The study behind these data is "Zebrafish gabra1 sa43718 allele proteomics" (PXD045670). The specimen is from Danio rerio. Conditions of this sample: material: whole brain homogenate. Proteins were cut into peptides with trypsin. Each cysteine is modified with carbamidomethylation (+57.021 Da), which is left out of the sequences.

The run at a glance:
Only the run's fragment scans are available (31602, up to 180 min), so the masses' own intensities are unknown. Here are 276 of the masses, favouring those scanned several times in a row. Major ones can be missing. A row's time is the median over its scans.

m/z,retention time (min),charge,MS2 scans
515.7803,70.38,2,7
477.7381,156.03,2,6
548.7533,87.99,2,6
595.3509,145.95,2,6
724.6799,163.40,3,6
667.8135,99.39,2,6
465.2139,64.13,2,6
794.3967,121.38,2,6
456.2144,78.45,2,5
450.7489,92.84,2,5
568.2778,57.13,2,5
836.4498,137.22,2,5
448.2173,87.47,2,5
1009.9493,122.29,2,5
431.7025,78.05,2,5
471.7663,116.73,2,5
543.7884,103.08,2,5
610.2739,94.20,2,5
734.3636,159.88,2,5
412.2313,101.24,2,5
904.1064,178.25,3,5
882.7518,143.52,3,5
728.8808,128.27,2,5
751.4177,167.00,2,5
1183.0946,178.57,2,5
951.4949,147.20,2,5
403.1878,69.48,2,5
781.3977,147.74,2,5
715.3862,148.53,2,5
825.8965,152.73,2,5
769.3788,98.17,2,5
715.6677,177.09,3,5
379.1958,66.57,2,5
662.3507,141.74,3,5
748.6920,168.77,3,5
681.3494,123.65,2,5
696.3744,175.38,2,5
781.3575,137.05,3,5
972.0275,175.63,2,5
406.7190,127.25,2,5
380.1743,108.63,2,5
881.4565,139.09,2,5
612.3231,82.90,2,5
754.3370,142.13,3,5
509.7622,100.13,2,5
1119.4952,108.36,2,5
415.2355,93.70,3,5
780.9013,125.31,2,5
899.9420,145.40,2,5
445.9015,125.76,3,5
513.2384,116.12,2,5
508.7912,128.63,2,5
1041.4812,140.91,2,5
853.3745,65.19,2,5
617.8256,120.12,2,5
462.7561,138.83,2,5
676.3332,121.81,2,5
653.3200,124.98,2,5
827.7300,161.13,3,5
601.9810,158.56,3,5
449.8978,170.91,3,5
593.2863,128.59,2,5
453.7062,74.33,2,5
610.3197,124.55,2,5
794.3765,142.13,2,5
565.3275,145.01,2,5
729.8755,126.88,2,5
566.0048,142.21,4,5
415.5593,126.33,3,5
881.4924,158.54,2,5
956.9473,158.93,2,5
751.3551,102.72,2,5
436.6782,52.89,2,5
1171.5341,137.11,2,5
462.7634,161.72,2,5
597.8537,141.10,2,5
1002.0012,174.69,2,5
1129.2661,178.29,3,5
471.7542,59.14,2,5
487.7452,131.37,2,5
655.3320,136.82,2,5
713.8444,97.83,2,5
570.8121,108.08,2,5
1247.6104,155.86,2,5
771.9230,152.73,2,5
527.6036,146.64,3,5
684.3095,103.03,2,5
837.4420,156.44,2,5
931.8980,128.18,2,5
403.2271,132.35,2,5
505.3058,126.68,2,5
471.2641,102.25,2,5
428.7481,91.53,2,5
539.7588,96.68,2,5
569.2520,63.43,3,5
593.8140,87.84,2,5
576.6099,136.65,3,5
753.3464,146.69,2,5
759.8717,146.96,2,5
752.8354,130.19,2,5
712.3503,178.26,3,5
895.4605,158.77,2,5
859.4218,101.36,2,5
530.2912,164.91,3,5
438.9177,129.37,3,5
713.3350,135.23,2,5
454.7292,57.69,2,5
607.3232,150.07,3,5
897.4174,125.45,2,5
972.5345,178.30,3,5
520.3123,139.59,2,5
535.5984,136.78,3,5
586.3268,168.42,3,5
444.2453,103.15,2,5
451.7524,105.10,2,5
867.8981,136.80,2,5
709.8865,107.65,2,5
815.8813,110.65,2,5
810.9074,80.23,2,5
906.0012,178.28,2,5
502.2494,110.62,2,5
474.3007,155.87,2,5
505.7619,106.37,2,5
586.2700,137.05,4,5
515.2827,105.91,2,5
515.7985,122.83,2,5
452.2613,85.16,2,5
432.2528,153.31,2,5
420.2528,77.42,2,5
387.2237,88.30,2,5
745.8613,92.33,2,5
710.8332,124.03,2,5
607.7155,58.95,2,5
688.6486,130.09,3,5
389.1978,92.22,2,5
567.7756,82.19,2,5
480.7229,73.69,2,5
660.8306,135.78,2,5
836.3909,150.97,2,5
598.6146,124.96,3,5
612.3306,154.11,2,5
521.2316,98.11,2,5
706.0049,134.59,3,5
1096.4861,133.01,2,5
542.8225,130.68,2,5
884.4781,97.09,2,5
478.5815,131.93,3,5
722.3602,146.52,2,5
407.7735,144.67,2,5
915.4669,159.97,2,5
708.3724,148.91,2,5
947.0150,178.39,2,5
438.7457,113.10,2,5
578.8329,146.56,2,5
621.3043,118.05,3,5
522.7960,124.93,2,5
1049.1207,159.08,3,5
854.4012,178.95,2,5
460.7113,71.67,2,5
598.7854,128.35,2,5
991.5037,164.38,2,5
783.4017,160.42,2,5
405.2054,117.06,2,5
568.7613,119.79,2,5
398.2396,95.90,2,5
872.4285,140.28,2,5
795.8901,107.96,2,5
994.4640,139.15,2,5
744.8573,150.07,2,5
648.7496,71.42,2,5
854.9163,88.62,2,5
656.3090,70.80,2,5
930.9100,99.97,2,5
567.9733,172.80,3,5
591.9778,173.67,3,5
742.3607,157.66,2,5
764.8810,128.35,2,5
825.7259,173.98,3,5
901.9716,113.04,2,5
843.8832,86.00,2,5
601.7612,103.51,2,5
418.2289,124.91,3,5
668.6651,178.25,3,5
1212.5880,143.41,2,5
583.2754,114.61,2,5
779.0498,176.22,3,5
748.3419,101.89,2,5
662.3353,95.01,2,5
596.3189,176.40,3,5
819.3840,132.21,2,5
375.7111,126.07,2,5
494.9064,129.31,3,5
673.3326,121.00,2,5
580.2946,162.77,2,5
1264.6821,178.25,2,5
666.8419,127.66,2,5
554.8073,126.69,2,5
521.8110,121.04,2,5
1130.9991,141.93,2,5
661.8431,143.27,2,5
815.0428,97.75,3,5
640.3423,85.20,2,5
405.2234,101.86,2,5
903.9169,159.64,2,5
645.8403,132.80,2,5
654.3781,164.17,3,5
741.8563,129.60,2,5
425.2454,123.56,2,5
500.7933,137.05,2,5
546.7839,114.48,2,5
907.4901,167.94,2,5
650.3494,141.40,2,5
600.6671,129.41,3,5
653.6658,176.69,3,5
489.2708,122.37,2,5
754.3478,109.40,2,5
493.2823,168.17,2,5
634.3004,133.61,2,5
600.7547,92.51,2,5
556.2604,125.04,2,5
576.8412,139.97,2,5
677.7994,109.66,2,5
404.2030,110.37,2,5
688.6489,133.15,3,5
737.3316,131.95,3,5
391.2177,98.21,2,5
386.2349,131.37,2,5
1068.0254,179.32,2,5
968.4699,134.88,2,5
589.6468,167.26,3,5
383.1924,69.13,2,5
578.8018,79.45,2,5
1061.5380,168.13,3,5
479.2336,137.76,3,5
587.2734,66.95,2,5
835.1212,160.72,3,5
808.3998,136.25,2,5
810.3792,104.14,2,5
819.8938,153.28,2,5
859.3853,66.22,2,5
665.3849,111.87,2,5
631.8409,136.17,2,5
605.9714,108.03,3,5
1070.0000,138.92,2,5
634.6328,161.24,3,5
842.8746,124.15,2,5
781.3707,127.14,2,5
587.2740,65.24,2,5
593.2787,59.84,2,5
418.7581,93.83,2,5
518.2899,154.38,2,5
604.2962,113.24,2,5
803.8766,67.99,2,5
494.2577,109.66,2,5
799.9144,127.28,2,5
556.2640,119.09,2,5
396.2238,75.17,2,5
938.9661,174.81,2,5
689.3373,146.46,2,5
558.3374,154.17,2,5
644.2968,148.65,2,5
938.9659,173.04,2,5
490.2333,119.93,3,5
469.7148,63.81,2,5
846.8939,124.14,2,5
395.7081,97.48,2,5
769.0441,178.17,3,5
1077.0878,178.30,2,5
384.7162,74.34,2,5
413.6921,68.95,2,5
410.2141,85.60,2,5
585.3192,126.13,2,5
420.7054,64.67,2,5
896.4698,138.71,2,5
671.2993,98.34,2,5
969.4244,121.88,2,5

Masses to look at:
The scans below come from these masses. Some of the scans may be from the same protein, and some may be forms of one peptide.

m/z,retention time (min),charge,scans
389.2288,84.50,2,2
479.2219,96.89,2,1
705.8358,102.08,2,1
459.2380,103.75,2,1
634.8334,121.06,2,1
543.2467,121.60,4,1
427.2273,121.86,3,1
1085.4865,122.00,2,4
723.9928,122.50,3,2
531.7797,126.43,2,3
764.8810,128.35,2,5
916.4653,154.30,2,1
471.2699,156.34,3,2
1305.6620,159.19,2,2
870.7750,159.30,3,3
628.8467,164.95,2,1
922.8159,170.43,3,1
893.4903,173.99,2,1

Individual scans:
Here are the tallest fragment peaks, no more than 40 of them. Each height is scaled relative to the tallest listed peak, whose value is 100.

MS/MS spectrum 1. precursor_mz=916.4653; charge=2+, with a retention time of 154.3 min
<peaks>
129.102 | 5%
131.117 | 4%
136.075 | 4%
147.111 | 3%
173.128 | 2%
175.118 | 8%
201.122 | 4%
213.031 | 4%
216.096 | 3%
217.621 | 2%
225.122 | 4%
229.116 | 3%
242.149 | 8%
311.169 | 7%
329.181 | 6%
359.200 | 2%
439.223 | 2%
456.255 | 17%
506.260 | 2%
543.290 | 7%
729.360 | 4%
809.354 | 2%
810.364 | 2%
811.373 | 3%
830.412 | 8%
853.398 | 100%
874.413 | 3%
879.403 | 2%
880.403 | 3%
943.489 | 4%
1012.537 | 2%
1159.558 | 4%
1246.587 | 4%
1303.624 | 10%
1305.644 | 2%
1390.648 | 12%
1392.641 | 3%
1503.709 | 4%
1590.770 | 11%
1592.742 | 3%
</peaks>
Top candidate: LQSLSGSSEITWSPPSR
Match probability: 99%
Other possibilities: none close
Marked peaks: 175.118 y1; 359.200 y3; 456.255 y4; 543.290 y5; 729.360 y6; 830.412 y7; 943.489 y8; 1159.558 y10; 1246.587 y11; 1303.624 y12; 1390.648 y13; 1590.770 y15; 242.149 b2; 329.181 b3; 439.223 y4-NH3; 225.122 b2-NH3; 311.169 b3-H2O; 173.128 SL-CO internal; 201.122 SL internal; 216.096 QS internal

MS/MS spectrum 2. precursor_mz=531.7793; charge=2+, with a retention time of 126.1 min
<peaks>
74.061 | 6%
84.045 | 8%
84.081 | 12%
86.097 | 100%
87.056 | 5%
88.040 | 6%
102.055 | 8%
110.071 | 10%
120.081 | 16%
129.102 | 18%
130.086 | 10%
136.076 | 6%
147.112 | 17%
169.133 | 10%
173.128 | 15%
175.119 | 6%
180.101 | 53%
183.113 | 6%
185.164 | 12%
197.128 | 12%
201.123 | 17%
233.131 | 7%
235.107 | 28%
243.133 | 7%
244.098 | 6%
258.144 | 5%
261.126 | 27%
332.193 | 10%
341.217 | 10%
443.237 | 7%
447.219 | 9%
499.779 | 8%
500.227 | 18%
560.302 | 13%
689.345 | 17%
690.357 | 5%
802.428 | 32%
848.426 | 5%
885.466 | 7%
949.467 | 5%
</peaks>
Top candidate: IM[Oxidation]LEIDNAK
Match probability: 99%
Other possibilities: none close
Marked peaks: 147.112 y1; 332.193 y3; 447.219 y4; 560.302 y5; 689.345 y6; 802.428 y7; 949.467 y8; 261.126 b2; 129.102 y1-H2O; 130.086 y1-NH3; 201.123 y2-NH3; 885.466 y8-CH4SO; 197.128 b2-CH4SO; 233.131 a2; 499.779 prec-CH4SO++; 243.133 LE internal; 84.045 imm E-H2O; 84.081 imm K-NH3; 86.097 imm L/I; 87.056 imm N; 88.040 imm D; 102.055 imm E

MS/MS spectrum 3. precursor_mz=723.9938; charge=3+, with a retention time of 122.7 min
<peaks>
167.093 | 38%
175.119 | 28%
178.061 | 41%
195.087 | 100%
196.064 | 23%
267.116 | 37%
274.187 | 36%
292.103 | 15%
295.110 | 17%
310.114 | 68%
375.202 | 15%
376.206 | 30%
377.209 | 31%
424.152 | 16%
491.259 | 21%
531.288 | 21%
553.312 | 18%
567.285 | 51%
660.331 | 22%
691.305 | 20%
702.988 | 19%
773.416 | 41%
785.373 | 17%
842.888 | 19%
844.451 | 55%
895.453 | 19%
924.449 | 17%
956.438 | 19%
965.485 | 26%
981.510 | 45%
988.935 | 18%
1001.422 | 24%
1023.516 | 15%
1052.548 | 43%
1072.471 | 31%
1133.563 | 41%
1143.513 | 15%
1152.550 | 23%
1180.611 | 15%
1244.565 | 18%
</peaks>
Top candidate: GHDIDSM[Oxidation]M[Oxidation]AQAHALEQEVR
Match probability: 99%
Other possibilities: none close
Marked peaks: 175.119 y1; 274.187 y2; 531.288 y4; 660.331 y5; 773.416 y6; 844.451 y7; 981.510 y8; 491.259 y8++; 1052.548 y9; 1180.611 y10; 195.087 b2; 310.114 b3; 292.103 b3-H2O; 167.093 a2

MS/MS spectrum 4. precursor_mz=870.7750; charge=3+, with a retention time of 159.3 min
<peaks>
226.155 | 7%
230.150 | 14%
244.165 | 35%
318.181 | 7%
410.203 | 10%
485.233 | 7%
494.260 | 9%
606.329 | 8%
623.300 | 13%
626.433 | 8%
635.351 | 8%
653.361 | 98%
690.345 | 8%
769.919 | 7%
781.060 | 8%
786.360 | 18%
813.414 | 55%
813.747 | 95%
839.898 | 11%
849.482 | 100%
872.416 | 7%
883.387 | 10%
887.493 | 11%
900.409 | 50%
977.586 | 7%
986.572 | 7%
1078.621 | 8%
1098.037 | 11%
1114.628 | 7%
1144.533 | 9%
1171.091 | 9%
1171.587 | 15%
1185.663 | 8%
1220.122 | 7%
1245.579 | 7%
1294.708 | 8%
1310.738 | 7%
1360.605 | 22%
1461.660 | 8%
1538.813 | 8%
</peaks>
Top candidate: TAPPGLEEYNPFTDTKPVPPGSAPK
Match probability: 90%
Other possibilities: none close
Marked peaks: 244.165 y2; 653.361 y7; 849.482 y9; 977.586 y10; 1078.621 y11; 1294.708 y13; 1538.813 y15; 769.919 y15++; 1171.091 y22++; 781.060 y22+++; 813.414 y23+++; 226.155 y2-H2O; 635.351 y7-H2O; 318.181 y7-H2O++; 872.416 b16-H2O++; 230.150 TK internal; 410.203 PPGSA internal; 494.260 PPGLE internal; 623.300 PPGLEE internal; 690.345 PFTDTK internal; 813.747 y23+++ iso1; 1171.587 y22++ iso1

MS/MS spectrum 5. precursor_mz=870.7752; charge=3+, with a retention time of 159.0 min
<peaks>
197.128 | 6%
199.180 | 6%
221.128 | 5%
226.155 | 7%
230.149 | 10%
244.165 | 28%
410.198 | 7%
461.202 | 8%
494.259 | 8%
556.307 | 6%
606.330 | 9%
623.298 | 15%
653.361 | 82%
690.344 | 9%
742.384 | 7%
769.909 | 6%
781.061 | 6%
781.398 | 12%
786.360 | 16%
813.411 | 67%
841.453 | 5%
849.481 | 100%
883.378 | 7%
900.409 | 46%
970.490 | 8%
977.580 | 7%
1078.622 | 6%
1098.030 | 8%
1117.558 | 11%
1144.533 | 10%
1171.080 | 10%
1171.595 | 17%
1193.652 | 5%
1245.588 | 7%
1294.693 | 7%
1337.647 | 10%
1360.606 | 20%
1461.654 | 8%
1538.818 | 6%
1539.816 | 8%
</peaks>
Same precursor as scan 4 and at about the same time. The peaks in common include scan 4's y10, y11, y13, y15, y15++, y22++, y22+++ and y23+++.
Top candidate: TAPPGLEEYNPFTDTKPVPPGSAPK
Match probability: 90%
Other possibilities: none close
Marked peaks: 244.165 y2; 556.307 y6; 653.361 y7; 849.481 y9; 977.580 y10; 1078.622 y11; 1193.652 y12; 1294.693 y13; 1538.818 y15; 769.909 y15++; 1171.080 y22++; 781.061 y22+++; 813.411 y23+++; 226.155 y2-H2O; 221.128 y5-H2O++; 197.128 PV internal; 230.149 TK internal; 461.202 PFTD internal; 494.259 PPGLE internal; 623.298 PPGLEE internal; 690.344 PFTDTK internal; 781.398 y22+++ iso1; 1539.816 y15 iso1

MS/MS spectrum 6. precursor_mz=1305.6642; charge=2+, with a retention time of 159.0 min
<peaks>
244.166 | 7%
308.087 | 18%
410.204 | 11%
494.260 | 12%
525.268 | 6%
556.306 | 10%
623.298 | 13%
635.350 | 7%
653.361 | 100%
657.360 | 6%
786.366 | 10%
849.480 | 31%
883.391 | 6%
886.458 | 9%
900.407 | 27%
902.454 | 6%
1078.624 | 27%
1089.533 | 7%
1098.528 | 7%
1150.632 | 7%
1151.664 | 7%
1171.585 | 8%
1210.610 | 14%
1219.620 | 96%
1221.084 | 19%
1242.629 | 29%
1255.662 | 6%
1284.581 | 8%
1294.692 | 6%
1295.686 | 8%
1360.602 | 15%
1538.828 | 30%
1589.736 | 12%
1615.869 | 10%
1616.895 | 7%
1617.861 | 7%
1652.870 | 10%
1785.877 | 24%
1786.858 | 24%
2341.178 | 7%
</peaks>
Same neutral mass as scan 5, in a different charge state and at about the same time. Recurring here: that scan's y2, y6, y7, y9, y11, y13 and y15.
Top candidate: TAPPGLEEYNPFTDTKPVPPGSAPK
Match probability: 90%
Other possibilities: none close
Marked peaks: 244.166 y2; 556.306 y6; 653.361 y7; 849.480 y9; 1078.624 y11; 1294.692 y13; 1538.828 y15; 1652.870 y16; 2341.178 y22; 1219.620 y23++; 635.350 y7-H2O; 1210.610 y23-H2O++; 410.204 PPGSA internal; 494.260 PPGLE internal; 1295.686 y13 iso1

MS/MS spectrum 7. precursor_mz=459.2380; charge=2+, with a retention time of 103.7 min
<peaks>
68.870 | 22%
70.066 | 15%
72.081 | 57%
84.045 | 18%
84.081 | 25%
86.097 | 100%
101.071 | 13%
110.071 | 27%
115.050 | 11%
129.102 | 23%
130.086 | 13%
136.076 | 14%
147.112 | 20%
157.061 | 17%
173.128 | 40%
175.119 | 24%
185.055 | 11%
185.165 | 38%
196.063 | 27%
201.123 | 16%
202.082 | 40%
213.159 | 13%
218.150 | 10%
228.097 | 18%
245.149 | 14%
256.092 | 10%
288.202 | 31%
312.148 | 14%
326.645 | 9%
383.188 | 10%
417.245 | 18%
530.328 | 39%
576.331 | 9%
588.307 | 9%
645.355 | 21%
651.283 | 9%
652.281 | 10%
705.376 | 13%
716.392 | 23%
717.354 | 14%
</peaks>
Top candidate: SNADLELR
Match probability: 99%
Other possibilities: none close
Marked peaks: 175.119 y1; 288.202 y2; 417.245 y3; 530.328 y4; 645.355 y5; 716.392 y6; 202.082 b2; 185.055 b2-NH3; 256.092 b3-NH3; 84.045 imm E-H2O; 86.097 imm L/I

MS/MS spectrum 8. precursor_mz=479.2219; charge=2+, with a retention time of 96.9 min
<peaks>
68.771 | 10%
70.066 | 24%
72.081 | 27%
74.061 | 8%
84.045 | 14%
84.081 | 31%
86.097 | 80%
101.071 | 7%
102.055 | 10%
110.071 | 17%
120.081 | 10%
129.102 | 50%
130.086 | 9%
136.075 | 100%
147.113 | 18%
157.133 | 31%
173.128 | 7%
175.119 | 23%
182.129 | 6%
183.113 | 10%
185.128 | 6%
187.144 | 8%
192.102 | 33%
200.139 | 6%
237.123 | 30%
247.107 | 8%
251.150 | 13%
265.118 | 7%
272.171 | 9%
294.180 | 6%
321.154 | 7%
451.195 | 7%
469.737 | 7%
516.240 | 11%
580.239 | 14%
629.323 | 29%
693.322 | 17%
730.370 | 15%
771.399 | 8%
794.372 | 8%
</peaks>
Top candidate: YTLEM[Oxidation]ER
Match probability: 99%
Other possibilities: none close
Marked peaks: 175.119 y1; 451.195 y3; 580.239 y4; 693.322 y5; 794.372 y6; 265.118 b2; 516.240 y4-CH4SO; 629.323 y5-CH4SO; 730.370 y6-CH4SO; 247.107 b2-H2O; 237.123 a2; 74.061 imm T; 84.045 imm E-H2O; 86.097 imm L/I; 102.055 imm E; 136.075 imm Y

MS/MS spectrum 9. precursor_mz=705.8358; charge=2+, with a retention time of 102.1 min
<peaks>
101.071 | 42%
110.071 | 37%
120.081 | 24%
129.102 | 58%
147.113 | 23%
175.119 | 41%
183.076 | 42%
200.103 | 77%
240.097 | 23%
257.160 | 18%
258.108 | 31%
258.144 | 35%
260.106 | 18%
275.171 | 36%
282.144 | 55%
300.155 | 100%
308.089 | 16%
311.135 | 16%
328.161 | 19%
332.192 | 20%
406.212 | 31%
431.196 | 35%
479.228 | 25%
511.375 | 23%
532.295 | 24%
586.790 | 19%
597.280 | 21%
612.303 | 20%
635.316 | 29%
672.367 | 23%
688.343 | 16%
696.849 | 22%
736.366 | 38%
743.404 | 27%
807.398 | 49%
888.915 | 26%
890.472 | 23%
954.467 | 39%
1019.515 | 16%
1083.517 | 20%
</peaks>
Top candidate: AQQEFATGVM[Oxidation]ANK
Match probability: 99%
Other possibilities: none close
Marked peaks: 147.113 y1; 332.192 y3; 479.228 y4; 635.316 y6; 736.366 y7; 807.398 y8; 954.467 y9; 1083.517 y10; 200.103 b2; 328.161 b3; 129.102 y1-H2O; 672.367 y7-CH4SO; 743.404 y8-CH4SO; 890.472 y9-CH4SO; 1019.515 y10-CH4SO; 597.280 y11-H2O++; 183.076 b2-NH3; 311.135 b3-NH3; 258.144 TGV internal; 101.071 imm Q; 120.081 imm F

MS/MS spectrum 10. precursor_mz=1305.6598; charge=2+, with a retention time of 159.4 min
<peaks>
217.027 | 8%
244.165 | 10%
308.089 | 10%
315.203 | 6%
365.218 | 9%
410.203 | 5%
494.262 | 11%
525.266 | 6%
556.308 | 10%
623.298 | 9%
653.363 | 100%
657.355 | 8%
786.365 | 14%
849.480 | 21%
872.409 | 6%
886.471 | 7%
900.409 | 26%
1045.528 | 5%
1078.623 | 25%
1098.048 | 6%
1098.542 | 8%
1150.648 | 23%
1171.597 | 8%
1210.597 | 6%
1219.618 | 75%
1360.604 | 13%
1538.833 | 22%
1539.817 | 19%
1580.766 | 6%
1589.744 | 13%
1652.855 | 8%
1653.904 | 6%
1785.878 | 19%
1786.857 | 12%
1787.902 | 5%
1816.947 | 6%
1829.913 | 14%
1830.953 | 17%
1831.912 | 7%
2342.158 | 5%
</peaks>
The same neutral mass as scan 5, at another charge and at about the same time. Shared peaks include scan 5's y2, y6, y7, y9, y11 and y15.
Top candidate: TAPPGLEEYNPFTDTKPVPPGSAPK
Match probability: 90%
Other possibilities: none close
Marked peaks: 244.165 y2; 315.203 y3; 556.308 y6; 653.363 y7; 849.480 y9; 1078.623 y11; 1538.833 y15; 1652.855 y16; 1219.618 y23++; 1210.597 y23-H2O++; 872.409 b16-H2O++; 365.218 PPGL internal; 410.203 PPGSA internal; 494.262 PPGLE internal; 623.298 PPGLEE internal

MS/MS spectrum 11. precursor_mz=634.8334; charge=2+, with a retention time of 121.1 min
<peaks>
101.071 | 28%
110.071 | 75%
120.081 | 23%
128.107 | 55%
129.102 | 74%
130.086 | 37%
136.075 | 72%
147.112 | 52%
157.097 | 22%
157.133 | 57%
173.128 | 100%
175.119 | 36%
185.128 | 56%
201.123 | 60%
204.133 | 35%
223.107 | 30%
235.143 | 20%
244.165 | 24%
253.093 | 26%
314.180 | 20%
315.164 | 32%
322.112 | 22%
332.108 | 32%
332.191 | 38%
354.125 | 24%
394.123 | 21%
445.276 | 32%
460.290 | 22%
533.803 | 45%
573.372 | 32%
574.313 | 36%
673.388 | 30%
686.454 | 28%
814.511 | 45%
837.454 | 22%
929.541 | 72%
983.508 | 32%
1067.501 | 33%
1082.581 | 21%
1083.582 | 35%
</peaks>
Top candidate: SDHDQIIATLR
Match probability: 99%
Other possibilities: none close
Marked peaks: 175.119 y1; 460.290 y4; 573.372 y5; 686.454 y6; 814.511 y7; 929.541 y8; 533.803 y9++; 322.112 b3-H2O; 101.071 imm Q; 110.071 imm H

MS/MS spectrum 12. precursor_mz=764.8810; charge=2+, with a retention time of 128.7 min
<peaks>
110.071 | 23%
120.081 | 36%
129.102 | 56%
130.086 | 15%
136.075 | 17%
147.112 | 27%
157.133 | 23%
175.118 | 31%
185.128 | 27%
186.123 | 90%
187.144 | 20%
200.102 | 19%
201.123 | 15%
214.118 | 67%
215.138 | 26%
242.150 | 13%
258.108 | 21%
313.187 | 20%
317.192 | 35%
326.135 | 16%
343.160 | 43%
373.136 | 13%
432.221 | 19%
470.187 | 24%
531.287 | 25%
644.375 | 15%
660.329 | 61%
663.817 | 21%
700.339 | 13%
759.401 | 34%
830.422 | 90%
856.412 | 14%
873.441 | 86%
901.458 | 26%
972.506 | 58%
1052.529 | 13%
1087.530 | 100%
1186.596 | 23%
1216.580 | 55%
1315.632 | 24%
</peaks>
Top candidate: IAQEDVNVEVDAAR
Match probability: 99%
Other possibilities: none close
Marked peaks: 175.118 y1; 317.192 y3; 432.221 y4; 531.287 y5; 660.329 y6; 759.401 y7; 873.441 y8; 972.506 y9; 1087.530 y10; 1216.580 y11; 185.128 b2; 313.187 b3; 856.412 y8-NH3; 663.817 y12-H2O++; 157.133 a2; 186.123 VN-CO internal; 200.102 AQ internal; 214.118 VN internal; 258.108 QE internal; 343.160 NVE internal; 373.136 QED internal

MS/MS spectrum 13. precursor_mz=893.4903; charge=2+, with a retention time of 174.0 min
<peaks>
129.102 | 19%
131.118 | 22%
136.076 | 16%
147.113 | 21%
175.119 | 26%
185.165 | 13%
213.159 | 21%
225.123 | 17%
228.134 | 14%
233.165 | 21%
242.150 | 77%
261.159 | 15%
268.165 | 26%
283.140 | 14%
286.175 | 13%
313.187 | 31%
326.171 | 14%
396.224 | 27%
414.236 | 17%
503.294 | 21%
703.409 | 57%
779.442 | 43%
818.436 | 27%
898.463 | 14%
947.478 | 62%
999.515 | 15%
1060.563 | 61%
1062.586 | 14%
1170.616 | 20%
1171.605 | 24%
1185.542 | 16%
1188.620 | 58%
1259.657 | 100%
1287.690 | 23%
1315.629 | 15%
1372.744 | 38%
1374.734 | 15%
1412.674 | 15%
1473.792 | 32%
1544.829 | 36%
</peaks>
Top candidate: LQATLAQLEDSLSQLR
Match probability: 99%
Other possibilities: none close
Marked peaks: 175.119 y1; 503.294 y4; 703.409 y6; 818.436 y7; 947.478 y8; 1060.563 y9; 1188.620 y10; 1259.657 y11; 1372.744 y12; 1473.792 y13; 1544.829 y14; 242.150 b2; 313.187 b3; 414.236 b4; 1171.605 y10-NH3; 225.123 b2-NH3; 396.224 b4-H2O; 268.165 ATL-H2O internal; 286.175 ATL internal

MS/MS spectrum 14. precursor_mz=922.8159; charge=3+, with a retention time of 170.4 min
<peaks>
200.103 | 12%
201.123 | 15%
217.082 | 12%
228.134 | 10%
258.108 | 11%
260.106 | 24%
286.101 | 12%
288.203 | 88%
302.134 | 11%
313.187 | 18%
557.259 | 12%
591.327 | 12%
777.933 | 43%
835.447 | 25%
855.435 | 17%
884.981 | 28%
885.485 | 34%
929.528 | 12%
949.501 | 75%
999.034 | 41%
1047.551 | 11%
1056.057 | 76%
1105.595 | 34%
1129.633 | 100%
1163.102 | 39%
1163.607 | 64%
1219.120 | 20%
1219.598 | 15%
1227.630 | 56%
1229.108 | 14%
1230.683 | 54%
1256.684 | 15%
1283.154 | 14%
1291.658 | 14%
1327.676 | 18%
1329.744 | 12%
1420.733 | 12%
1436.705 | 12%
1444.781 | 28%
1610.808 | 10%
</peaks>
Top candidate: IAQEDVNVEVDAARGPELGTVLSDLR
Match probability: 90%
Other possibilities: none close
Marked peaks: 288.203 y2; 1256.684 y12; 777.933 y15++; 835.447 y16++; 884.981 y17++; 949.501 y18++; 999.034 y19++; 1056.057 y20++; 1105.595 y21++; 1163.102 y22++; 1227.630 y23++; 1291.658 y24++; 313.187 b3; 557.259 b5; 591.327 y11-H2O++; 1047.551 y20-NH3++; 1219.120 y23-NH3++; 1283.154 y24-NH3++; 200.103 AQ internal; 201.123 TV internal; 258.108 QE internal; 885.485 y17++ iso1; 1163.607 y22++ iso1

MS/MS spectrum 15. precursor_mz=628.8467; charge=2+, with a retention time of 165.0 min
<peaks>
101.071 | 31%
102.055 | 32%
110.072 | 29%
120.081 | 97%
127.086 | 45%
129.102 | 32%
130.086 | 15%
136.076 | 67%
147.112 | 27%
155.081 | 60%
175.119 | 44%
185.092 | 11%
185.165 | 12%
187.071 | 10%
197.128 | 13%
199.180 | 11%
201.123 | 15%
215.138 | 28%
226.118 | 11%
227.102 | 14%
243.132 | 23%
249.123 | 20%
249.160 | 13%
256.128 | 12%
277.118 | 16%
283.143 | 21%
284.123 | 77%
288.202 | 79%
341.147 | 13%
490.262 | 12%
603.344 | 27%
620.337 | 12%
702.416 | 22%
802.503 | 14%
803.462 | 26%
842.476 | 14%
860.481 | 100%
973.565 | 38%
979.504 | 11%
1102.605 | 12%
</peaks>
Top candidate: GPELGTVLSDLR
Match probability: 99%
Other possibilities: none close
Marked peaks: 175.119 y1; 288.202 y2; 490.262 y4; 603.344 y5; 702.416 y6; 803.462 y7; 860.481 y8; 973.565 y9; 1102.605 y10; 155.081 b2; 284.123 b3; 842.476 y8-H2O; 127.086 a2; 256.128 a3; 620.337 prec-NH3++; 201.123 TV internal; 215.138 EL-CO internal; 227.102 PE internal; 243.132 EL internal; 102.055 imm E

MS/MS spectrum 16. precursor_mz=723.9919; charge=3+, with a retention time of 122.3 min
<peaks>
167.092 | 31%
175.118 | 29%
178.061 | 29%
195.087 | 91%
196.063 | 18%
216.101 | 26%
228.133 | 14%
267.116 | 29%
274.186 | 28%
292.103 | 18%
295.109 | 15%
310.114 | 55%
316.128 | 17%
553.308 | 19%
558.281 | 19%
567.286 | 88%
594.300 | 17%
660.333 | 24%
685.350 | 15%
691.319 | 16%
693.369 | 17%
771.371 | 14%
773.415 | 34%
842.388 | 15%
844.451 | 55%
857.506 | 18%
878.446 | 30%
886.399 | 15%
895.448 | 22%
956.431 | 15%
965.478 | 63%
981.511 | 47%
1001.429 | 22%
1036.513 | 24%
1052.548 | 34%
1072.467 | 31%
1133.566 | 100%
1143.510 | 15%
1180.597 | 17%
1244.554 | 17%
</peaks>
Same precursor as scan 3 and at about the same time. Shared peaks include scan 3's y1, y2, y5, y6, y7, y8, y9 and y10.
Top candidate: GHDIDSM[Oxidation]M[Oxidation]AQAHALEQEVR
Match probability: 99%
Other possibilities: none close
Marked peaks: 175.118 y1; 274.186 y2; 660.333 y5; 773.415 y6; 844.451 y7; 981.511 y8; 1052.548 y9; 1180.597 y10; 195.087 b2; 310.114 b3; 292.103 b3-H2O; 167.092 a2
Apparently also in the isolation window: WEPASGQVQQYR [z=2] - 316.128 b2; 594.300 y4; 693.369 y5; 878.446 y7; 965.478 y8; 1036.513 y9; 1133.566 y10

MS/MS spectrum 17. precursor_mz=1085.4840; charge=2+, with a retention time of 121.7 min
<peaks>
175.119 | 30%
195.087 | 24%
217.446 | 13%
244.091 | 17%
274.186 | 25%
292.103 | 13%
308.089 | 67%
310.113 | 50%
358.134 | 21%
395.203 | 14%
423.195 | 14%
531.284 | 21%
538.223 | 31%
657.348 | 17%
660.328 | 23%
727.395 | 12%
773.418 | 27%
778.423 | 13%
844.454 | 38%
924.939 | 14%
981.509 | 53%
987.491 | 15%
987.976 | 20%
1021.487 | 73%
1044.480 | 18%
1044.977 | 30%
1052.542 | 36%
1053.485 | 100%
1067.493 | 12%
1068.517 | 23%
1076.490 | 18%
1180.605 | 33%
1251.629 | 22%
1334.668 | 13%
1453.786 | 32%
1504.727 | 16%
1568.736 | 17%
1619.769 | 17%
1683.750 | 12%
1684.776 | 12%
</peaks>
The same neutral mass as scan 16, at another charge. Recurring here: that scan's y1, y2, y5, y6, y7, y8, y9 and y10.
Top candidate: GHDIDSM[Oxidation]M[Oxidation]AQAHALEQEVR
Match probability: 99%
Other possibilities: none close
Marked peaks: 175.119 y1; 274.186 y2; 531.284 y4; 660.328 y5; 773.418 y6; 844.454 y7; 981.509 y8; 1052.542 y9; 1180.605 y10; 1251.629 y11; 195.087 b2; 310.113 b3; 423.195 b4; 538.223 b5; 1334.668 y12-CH4SO; 1568.736 y14-CH4SO; 292.103 b3-H2O; 395.203 a4; 1053.485 prec-CH4SO++; 1076.490 prec-H2O++

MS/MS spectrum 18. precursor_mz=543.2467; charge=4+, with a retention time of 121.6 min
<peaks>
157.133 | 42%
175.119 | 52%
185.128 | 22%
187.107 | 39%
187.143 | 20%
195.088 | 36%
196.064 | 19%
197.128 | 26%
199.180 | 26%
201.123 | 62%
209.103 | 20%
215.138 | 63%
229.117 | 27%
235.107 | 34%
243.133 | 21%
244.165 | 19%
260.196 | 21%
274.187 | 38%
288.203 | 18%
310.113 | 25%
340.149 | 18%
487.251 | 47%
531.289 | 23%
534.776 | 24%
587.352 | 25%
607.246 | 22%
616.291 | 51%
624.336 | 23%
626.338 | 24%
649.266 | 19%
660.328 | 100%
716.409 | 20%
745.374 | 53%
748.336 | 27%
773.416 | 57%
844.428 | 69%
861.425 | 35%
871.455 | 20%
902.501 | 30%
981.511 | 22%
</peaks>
Same neutral mass as scan 3, in a different charge state. Shared peaks include that scan's b2, b3, y1, y2, y4, y5, y6 and y8.
Top candidate: GHDIDSM[Oxidation]M[Oxidation]AQAHALEQEVR
Match probability: 99%
Other possibilities: none close
Marked peaks: 175.119 y1; 274.187 y2; 531.289 y4; 660.328 y5; 773.416 y6; 981.511 y8; 195.088 b2; 310.113 b3; 607.246 b6-H2O

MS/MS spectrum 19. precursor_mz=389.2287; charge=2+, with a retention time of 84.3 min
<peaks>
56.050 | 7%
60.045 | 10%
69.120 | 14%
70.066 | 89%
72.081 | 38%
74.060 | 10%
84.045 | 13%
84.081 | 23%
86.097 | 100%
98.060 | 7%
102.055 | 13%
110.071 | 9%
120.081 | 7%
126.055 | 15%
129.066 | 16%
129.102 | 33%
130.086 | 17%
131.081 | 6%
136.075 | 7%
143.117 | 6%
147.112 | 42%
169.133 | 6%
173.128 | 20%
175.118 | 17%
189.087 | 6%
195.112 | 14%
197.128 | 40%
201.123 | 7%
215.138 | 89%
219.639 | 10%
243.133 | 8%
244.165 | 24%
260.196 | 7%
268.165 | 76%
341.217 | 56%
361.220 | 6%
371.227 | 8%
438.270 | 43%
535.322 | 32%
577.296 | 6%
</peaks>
Top candidate: EIPPPPK
Match probability: 98%
Other possibilities: none close
Marked peaks: 147.112 y1; 244.165 y2; 341.217 y3; 438.270 y4; 219.639 y4++; 535.322 y5; 268.165 y5++; 243.133 b2; 129.102 y1-H2O; 130.086 y1-NH3; 102.055 a1; 215.138 a2; 195.112 PP internal; 70.066 imm P; 84.045 imm E-H2O; 84.081 imm K-NH3; 86.097 imm L/I

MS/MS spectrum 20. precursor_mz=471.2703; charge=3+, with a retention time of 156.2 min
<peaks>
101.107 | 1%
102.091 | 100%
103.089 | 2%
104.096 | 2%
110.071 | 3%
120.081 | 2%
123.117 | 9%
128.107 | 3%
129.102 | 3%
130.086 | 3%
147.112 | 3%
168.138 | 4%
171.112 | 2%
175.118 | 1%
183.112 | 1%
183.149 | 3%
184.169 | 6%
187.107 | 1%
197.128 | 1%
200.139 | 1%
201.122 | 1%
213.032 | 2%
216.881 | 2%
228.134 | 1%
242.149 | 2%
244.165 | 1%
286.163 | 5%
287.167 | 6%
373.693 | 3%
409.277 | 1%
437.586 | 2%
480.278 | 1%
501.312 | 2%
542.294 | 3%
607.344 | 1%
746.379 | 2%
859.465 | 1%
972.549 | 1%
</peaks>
Top candidate: TPIQLLHEYGIK
Match probability: 90%
Other possibilities: none close
Marked peaks: 147.112 y1; 480.278 y4; 746.379 y6; 373.693 y6++; 859.465 y7; 972.549 y8; 607.344 y10++; 437.586 y11+++; 129.102 y1-H2O; 130.086 y1-NH3; 542.294 y9-NH3++; 171.112 a2; 101.107 imm K; 110.071 imm H

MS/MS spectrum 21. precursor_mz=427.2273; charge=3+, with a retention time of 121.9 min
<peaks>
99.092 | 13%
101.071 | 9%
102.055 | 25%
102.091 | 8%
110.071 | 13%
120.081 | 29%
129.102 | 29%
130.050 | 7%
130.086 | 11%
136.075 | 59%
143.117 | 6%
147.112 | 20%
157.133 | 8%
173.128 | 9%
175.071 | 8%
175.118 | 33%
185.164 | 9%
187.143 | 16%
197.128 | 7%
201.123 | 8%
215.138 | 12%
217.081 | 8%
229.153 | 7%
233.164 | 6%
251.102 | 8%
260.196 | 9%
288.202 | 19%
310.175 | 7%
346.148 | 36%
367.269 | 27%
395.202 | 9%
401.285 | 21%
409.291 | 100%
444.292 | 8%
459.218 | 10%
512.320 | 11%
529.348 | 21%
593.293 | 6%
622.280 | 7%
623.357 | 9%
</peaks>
Top candidate: NKTDYEQLLR
Match probability: 99%
Other possibilities: none close
Marked peaks: 175.118 y1; 288.202 y2; 401.285 y3; 529.348 y4; 459.218 b4; 622.280 b5; 512.320 y4-NH3; 101.071 imm Q; 102.055 imm E; 136.075 imm Y

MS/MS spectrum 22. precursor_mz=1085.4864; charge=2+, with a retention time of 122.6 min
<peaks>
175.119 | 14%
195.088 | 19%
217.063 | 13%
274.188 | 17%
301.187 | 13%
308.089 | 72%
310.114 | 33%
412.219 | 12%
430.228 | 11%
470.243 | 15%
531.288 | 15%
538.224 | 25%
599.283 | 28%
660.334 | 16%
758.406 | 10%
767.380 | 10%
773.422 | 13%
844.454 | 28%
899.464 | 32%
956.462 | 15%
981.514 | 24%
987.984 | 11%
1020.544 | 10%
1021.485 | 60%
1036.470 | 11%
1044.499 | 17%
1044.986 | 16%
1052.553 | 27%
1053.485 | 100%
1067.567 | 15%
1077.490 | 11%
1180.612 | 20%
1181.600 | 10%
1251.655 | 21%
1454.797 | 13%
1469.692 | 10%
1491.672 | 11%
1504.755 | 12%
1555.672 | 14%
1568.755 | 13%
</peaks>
The same neutral mass as scan 18, in a different charge state. Recurring here: that scan's b2, b3, y1, y2, y4, y5, y6 and y8.
Top candidate: GHDIDSM[Oxidation]M[Oxidation]AQAHALEQEVR
Match probability: 99%
Other possibilities: none close
Marked peaks: 175.119 y1; 274.188 y2; 531.288 y4; 660.334 y5; 773.422 y6; 844.454 y7; 981.514 y8; 1052.553 y9; 1180.612 y10; 1251.655 y11; 195.088 b2; 310.114 b3; 538.224 b5; 1568.755 y14-CH4SO; 1053.485 prec-CH4SO++

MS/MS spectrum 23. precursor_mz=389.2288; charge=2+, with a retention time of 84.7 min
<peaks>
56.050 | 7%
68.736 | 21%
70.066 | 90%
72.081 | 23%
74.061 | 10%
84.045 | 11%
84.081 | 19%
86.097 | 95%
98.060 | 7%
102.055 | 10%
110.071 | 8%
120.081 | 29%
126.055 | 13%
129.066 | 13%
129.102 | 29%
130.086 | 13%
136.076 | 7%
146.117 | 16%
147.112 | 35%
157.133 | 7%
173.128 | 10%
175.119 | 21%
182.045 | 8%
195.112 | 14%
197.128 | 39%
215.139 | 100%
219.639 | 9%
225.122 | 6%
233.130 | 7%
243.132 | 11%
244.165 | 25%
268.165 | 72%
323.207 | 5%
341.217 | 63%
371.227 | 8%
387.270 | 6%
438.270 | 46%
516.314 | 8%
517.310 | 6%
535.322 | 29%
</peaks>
Same precursor as scan 19 and at about the same time. Shared peaks include scan 19's b2, y1, y2, y3, y4, y4++, y5 and y5++.
Top candidate: EIPPPPK
Match probability: 99%
Other possibilities: none close
Marked peaks: 147.112 y1; 244.165 y2; 341.217 y3; 438.270 y4; 219.639 y4++; 535.322 y5; 268.165 y5++; 243.132 b2; 129.102 y1-H2O; 130.086 y1-NH3; 323.207 y3-H2O; 225.122 b2-H2O; 102.055 a1; 215.139 a2; 195.112 PP internal; 70.066 imm P; 84.045 imm E-H2O; 84.081 imm K-NH3; 86.097 imm L/I

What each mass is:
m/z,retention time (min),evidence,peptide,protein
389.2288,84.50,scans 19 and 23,EIPPPPK,si:ch211-243g18.2
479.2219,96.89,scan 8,YTLEM[Oxidation]ER,si:ch211-243g18.2
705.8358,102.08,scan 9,AQQEFATGVM[Oxidation]ANK,scamp1
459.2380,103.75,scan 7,SNADLELR,si:ch211-243g18.2
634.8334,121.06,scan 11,SDHDQIIATLR,si:ch211-243g18.2
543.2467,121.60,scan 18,GHDIDSM[Oxidation]M[Oxidation]AQAHALEQEVR,si:ch211-243g18.2
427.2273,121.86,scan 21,NKTDYEQLLR,si:ch211-243g18.2
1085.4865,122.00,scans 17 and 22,GHDIDSM[Oxidation]M[Oxidation]AQAHALEQEVR,si:ch211-243g18.2
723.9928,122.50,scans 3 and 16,GHDIDSM[Oxidation]M[Oxidation]AQAHALEQEVR,si:ch211-243g18.2
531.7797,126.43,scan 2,IM[Oxidation]LEIDNAK,si:ch211-243g18.2
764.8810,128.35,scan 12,IAQEDVNVEVDAAR,si:ch211-243g18.2
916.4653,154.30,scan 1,LQSLSGSSEITWSPPSR,prkra
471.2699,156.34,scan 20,TPIQLLHEYGIK,prkra
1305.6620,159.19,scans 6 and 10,TAPPGLEEYNPFTDTKPVPPGSAPK,scamp1
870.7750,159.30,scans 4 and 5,TAPPGLEEYNPFTDTKPVPPGSAPK,scamp1
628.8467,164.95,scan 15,GPELGTVLSDLR,si:ch211-243g18.2
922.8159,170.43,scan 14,IAQEDVNVEVDAARGPELGTVLSDLR,si:ch211-243g18.2
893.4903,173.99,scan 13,LQATLAQLEDSLSQLR,si:ch211-243g18.2

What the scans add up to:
- Scans 1 and 20: 2 peptides of Interferon-inducible double-stranded RNA-dependent protein kinase activator A homolog (prkra, B0V3F8). These scans cover residues 10-21 and 165-181 of its 282 residues.
- Scans 2, 3, 7, 8, 11, 12, 13, 14, 15, 16, 17, 18, 19, 21, 22 and 23: 11 peptides of Si:ch211-243g18.2 (si:ch211-243g18.2, F6P9S6). These scans cover residues 96-103, 115-133, 142-150, 182-192, 220-245, 323-345, 351-360 and 384-390 of its 428 residues.
- Scans 4, 5, 6, 9 and 10: 2 peptides of Secretory carrier-associated membrane protein (scamp1, Q6P0B3). These scans cover residues 29-53 and 304-316 of its 338 residues.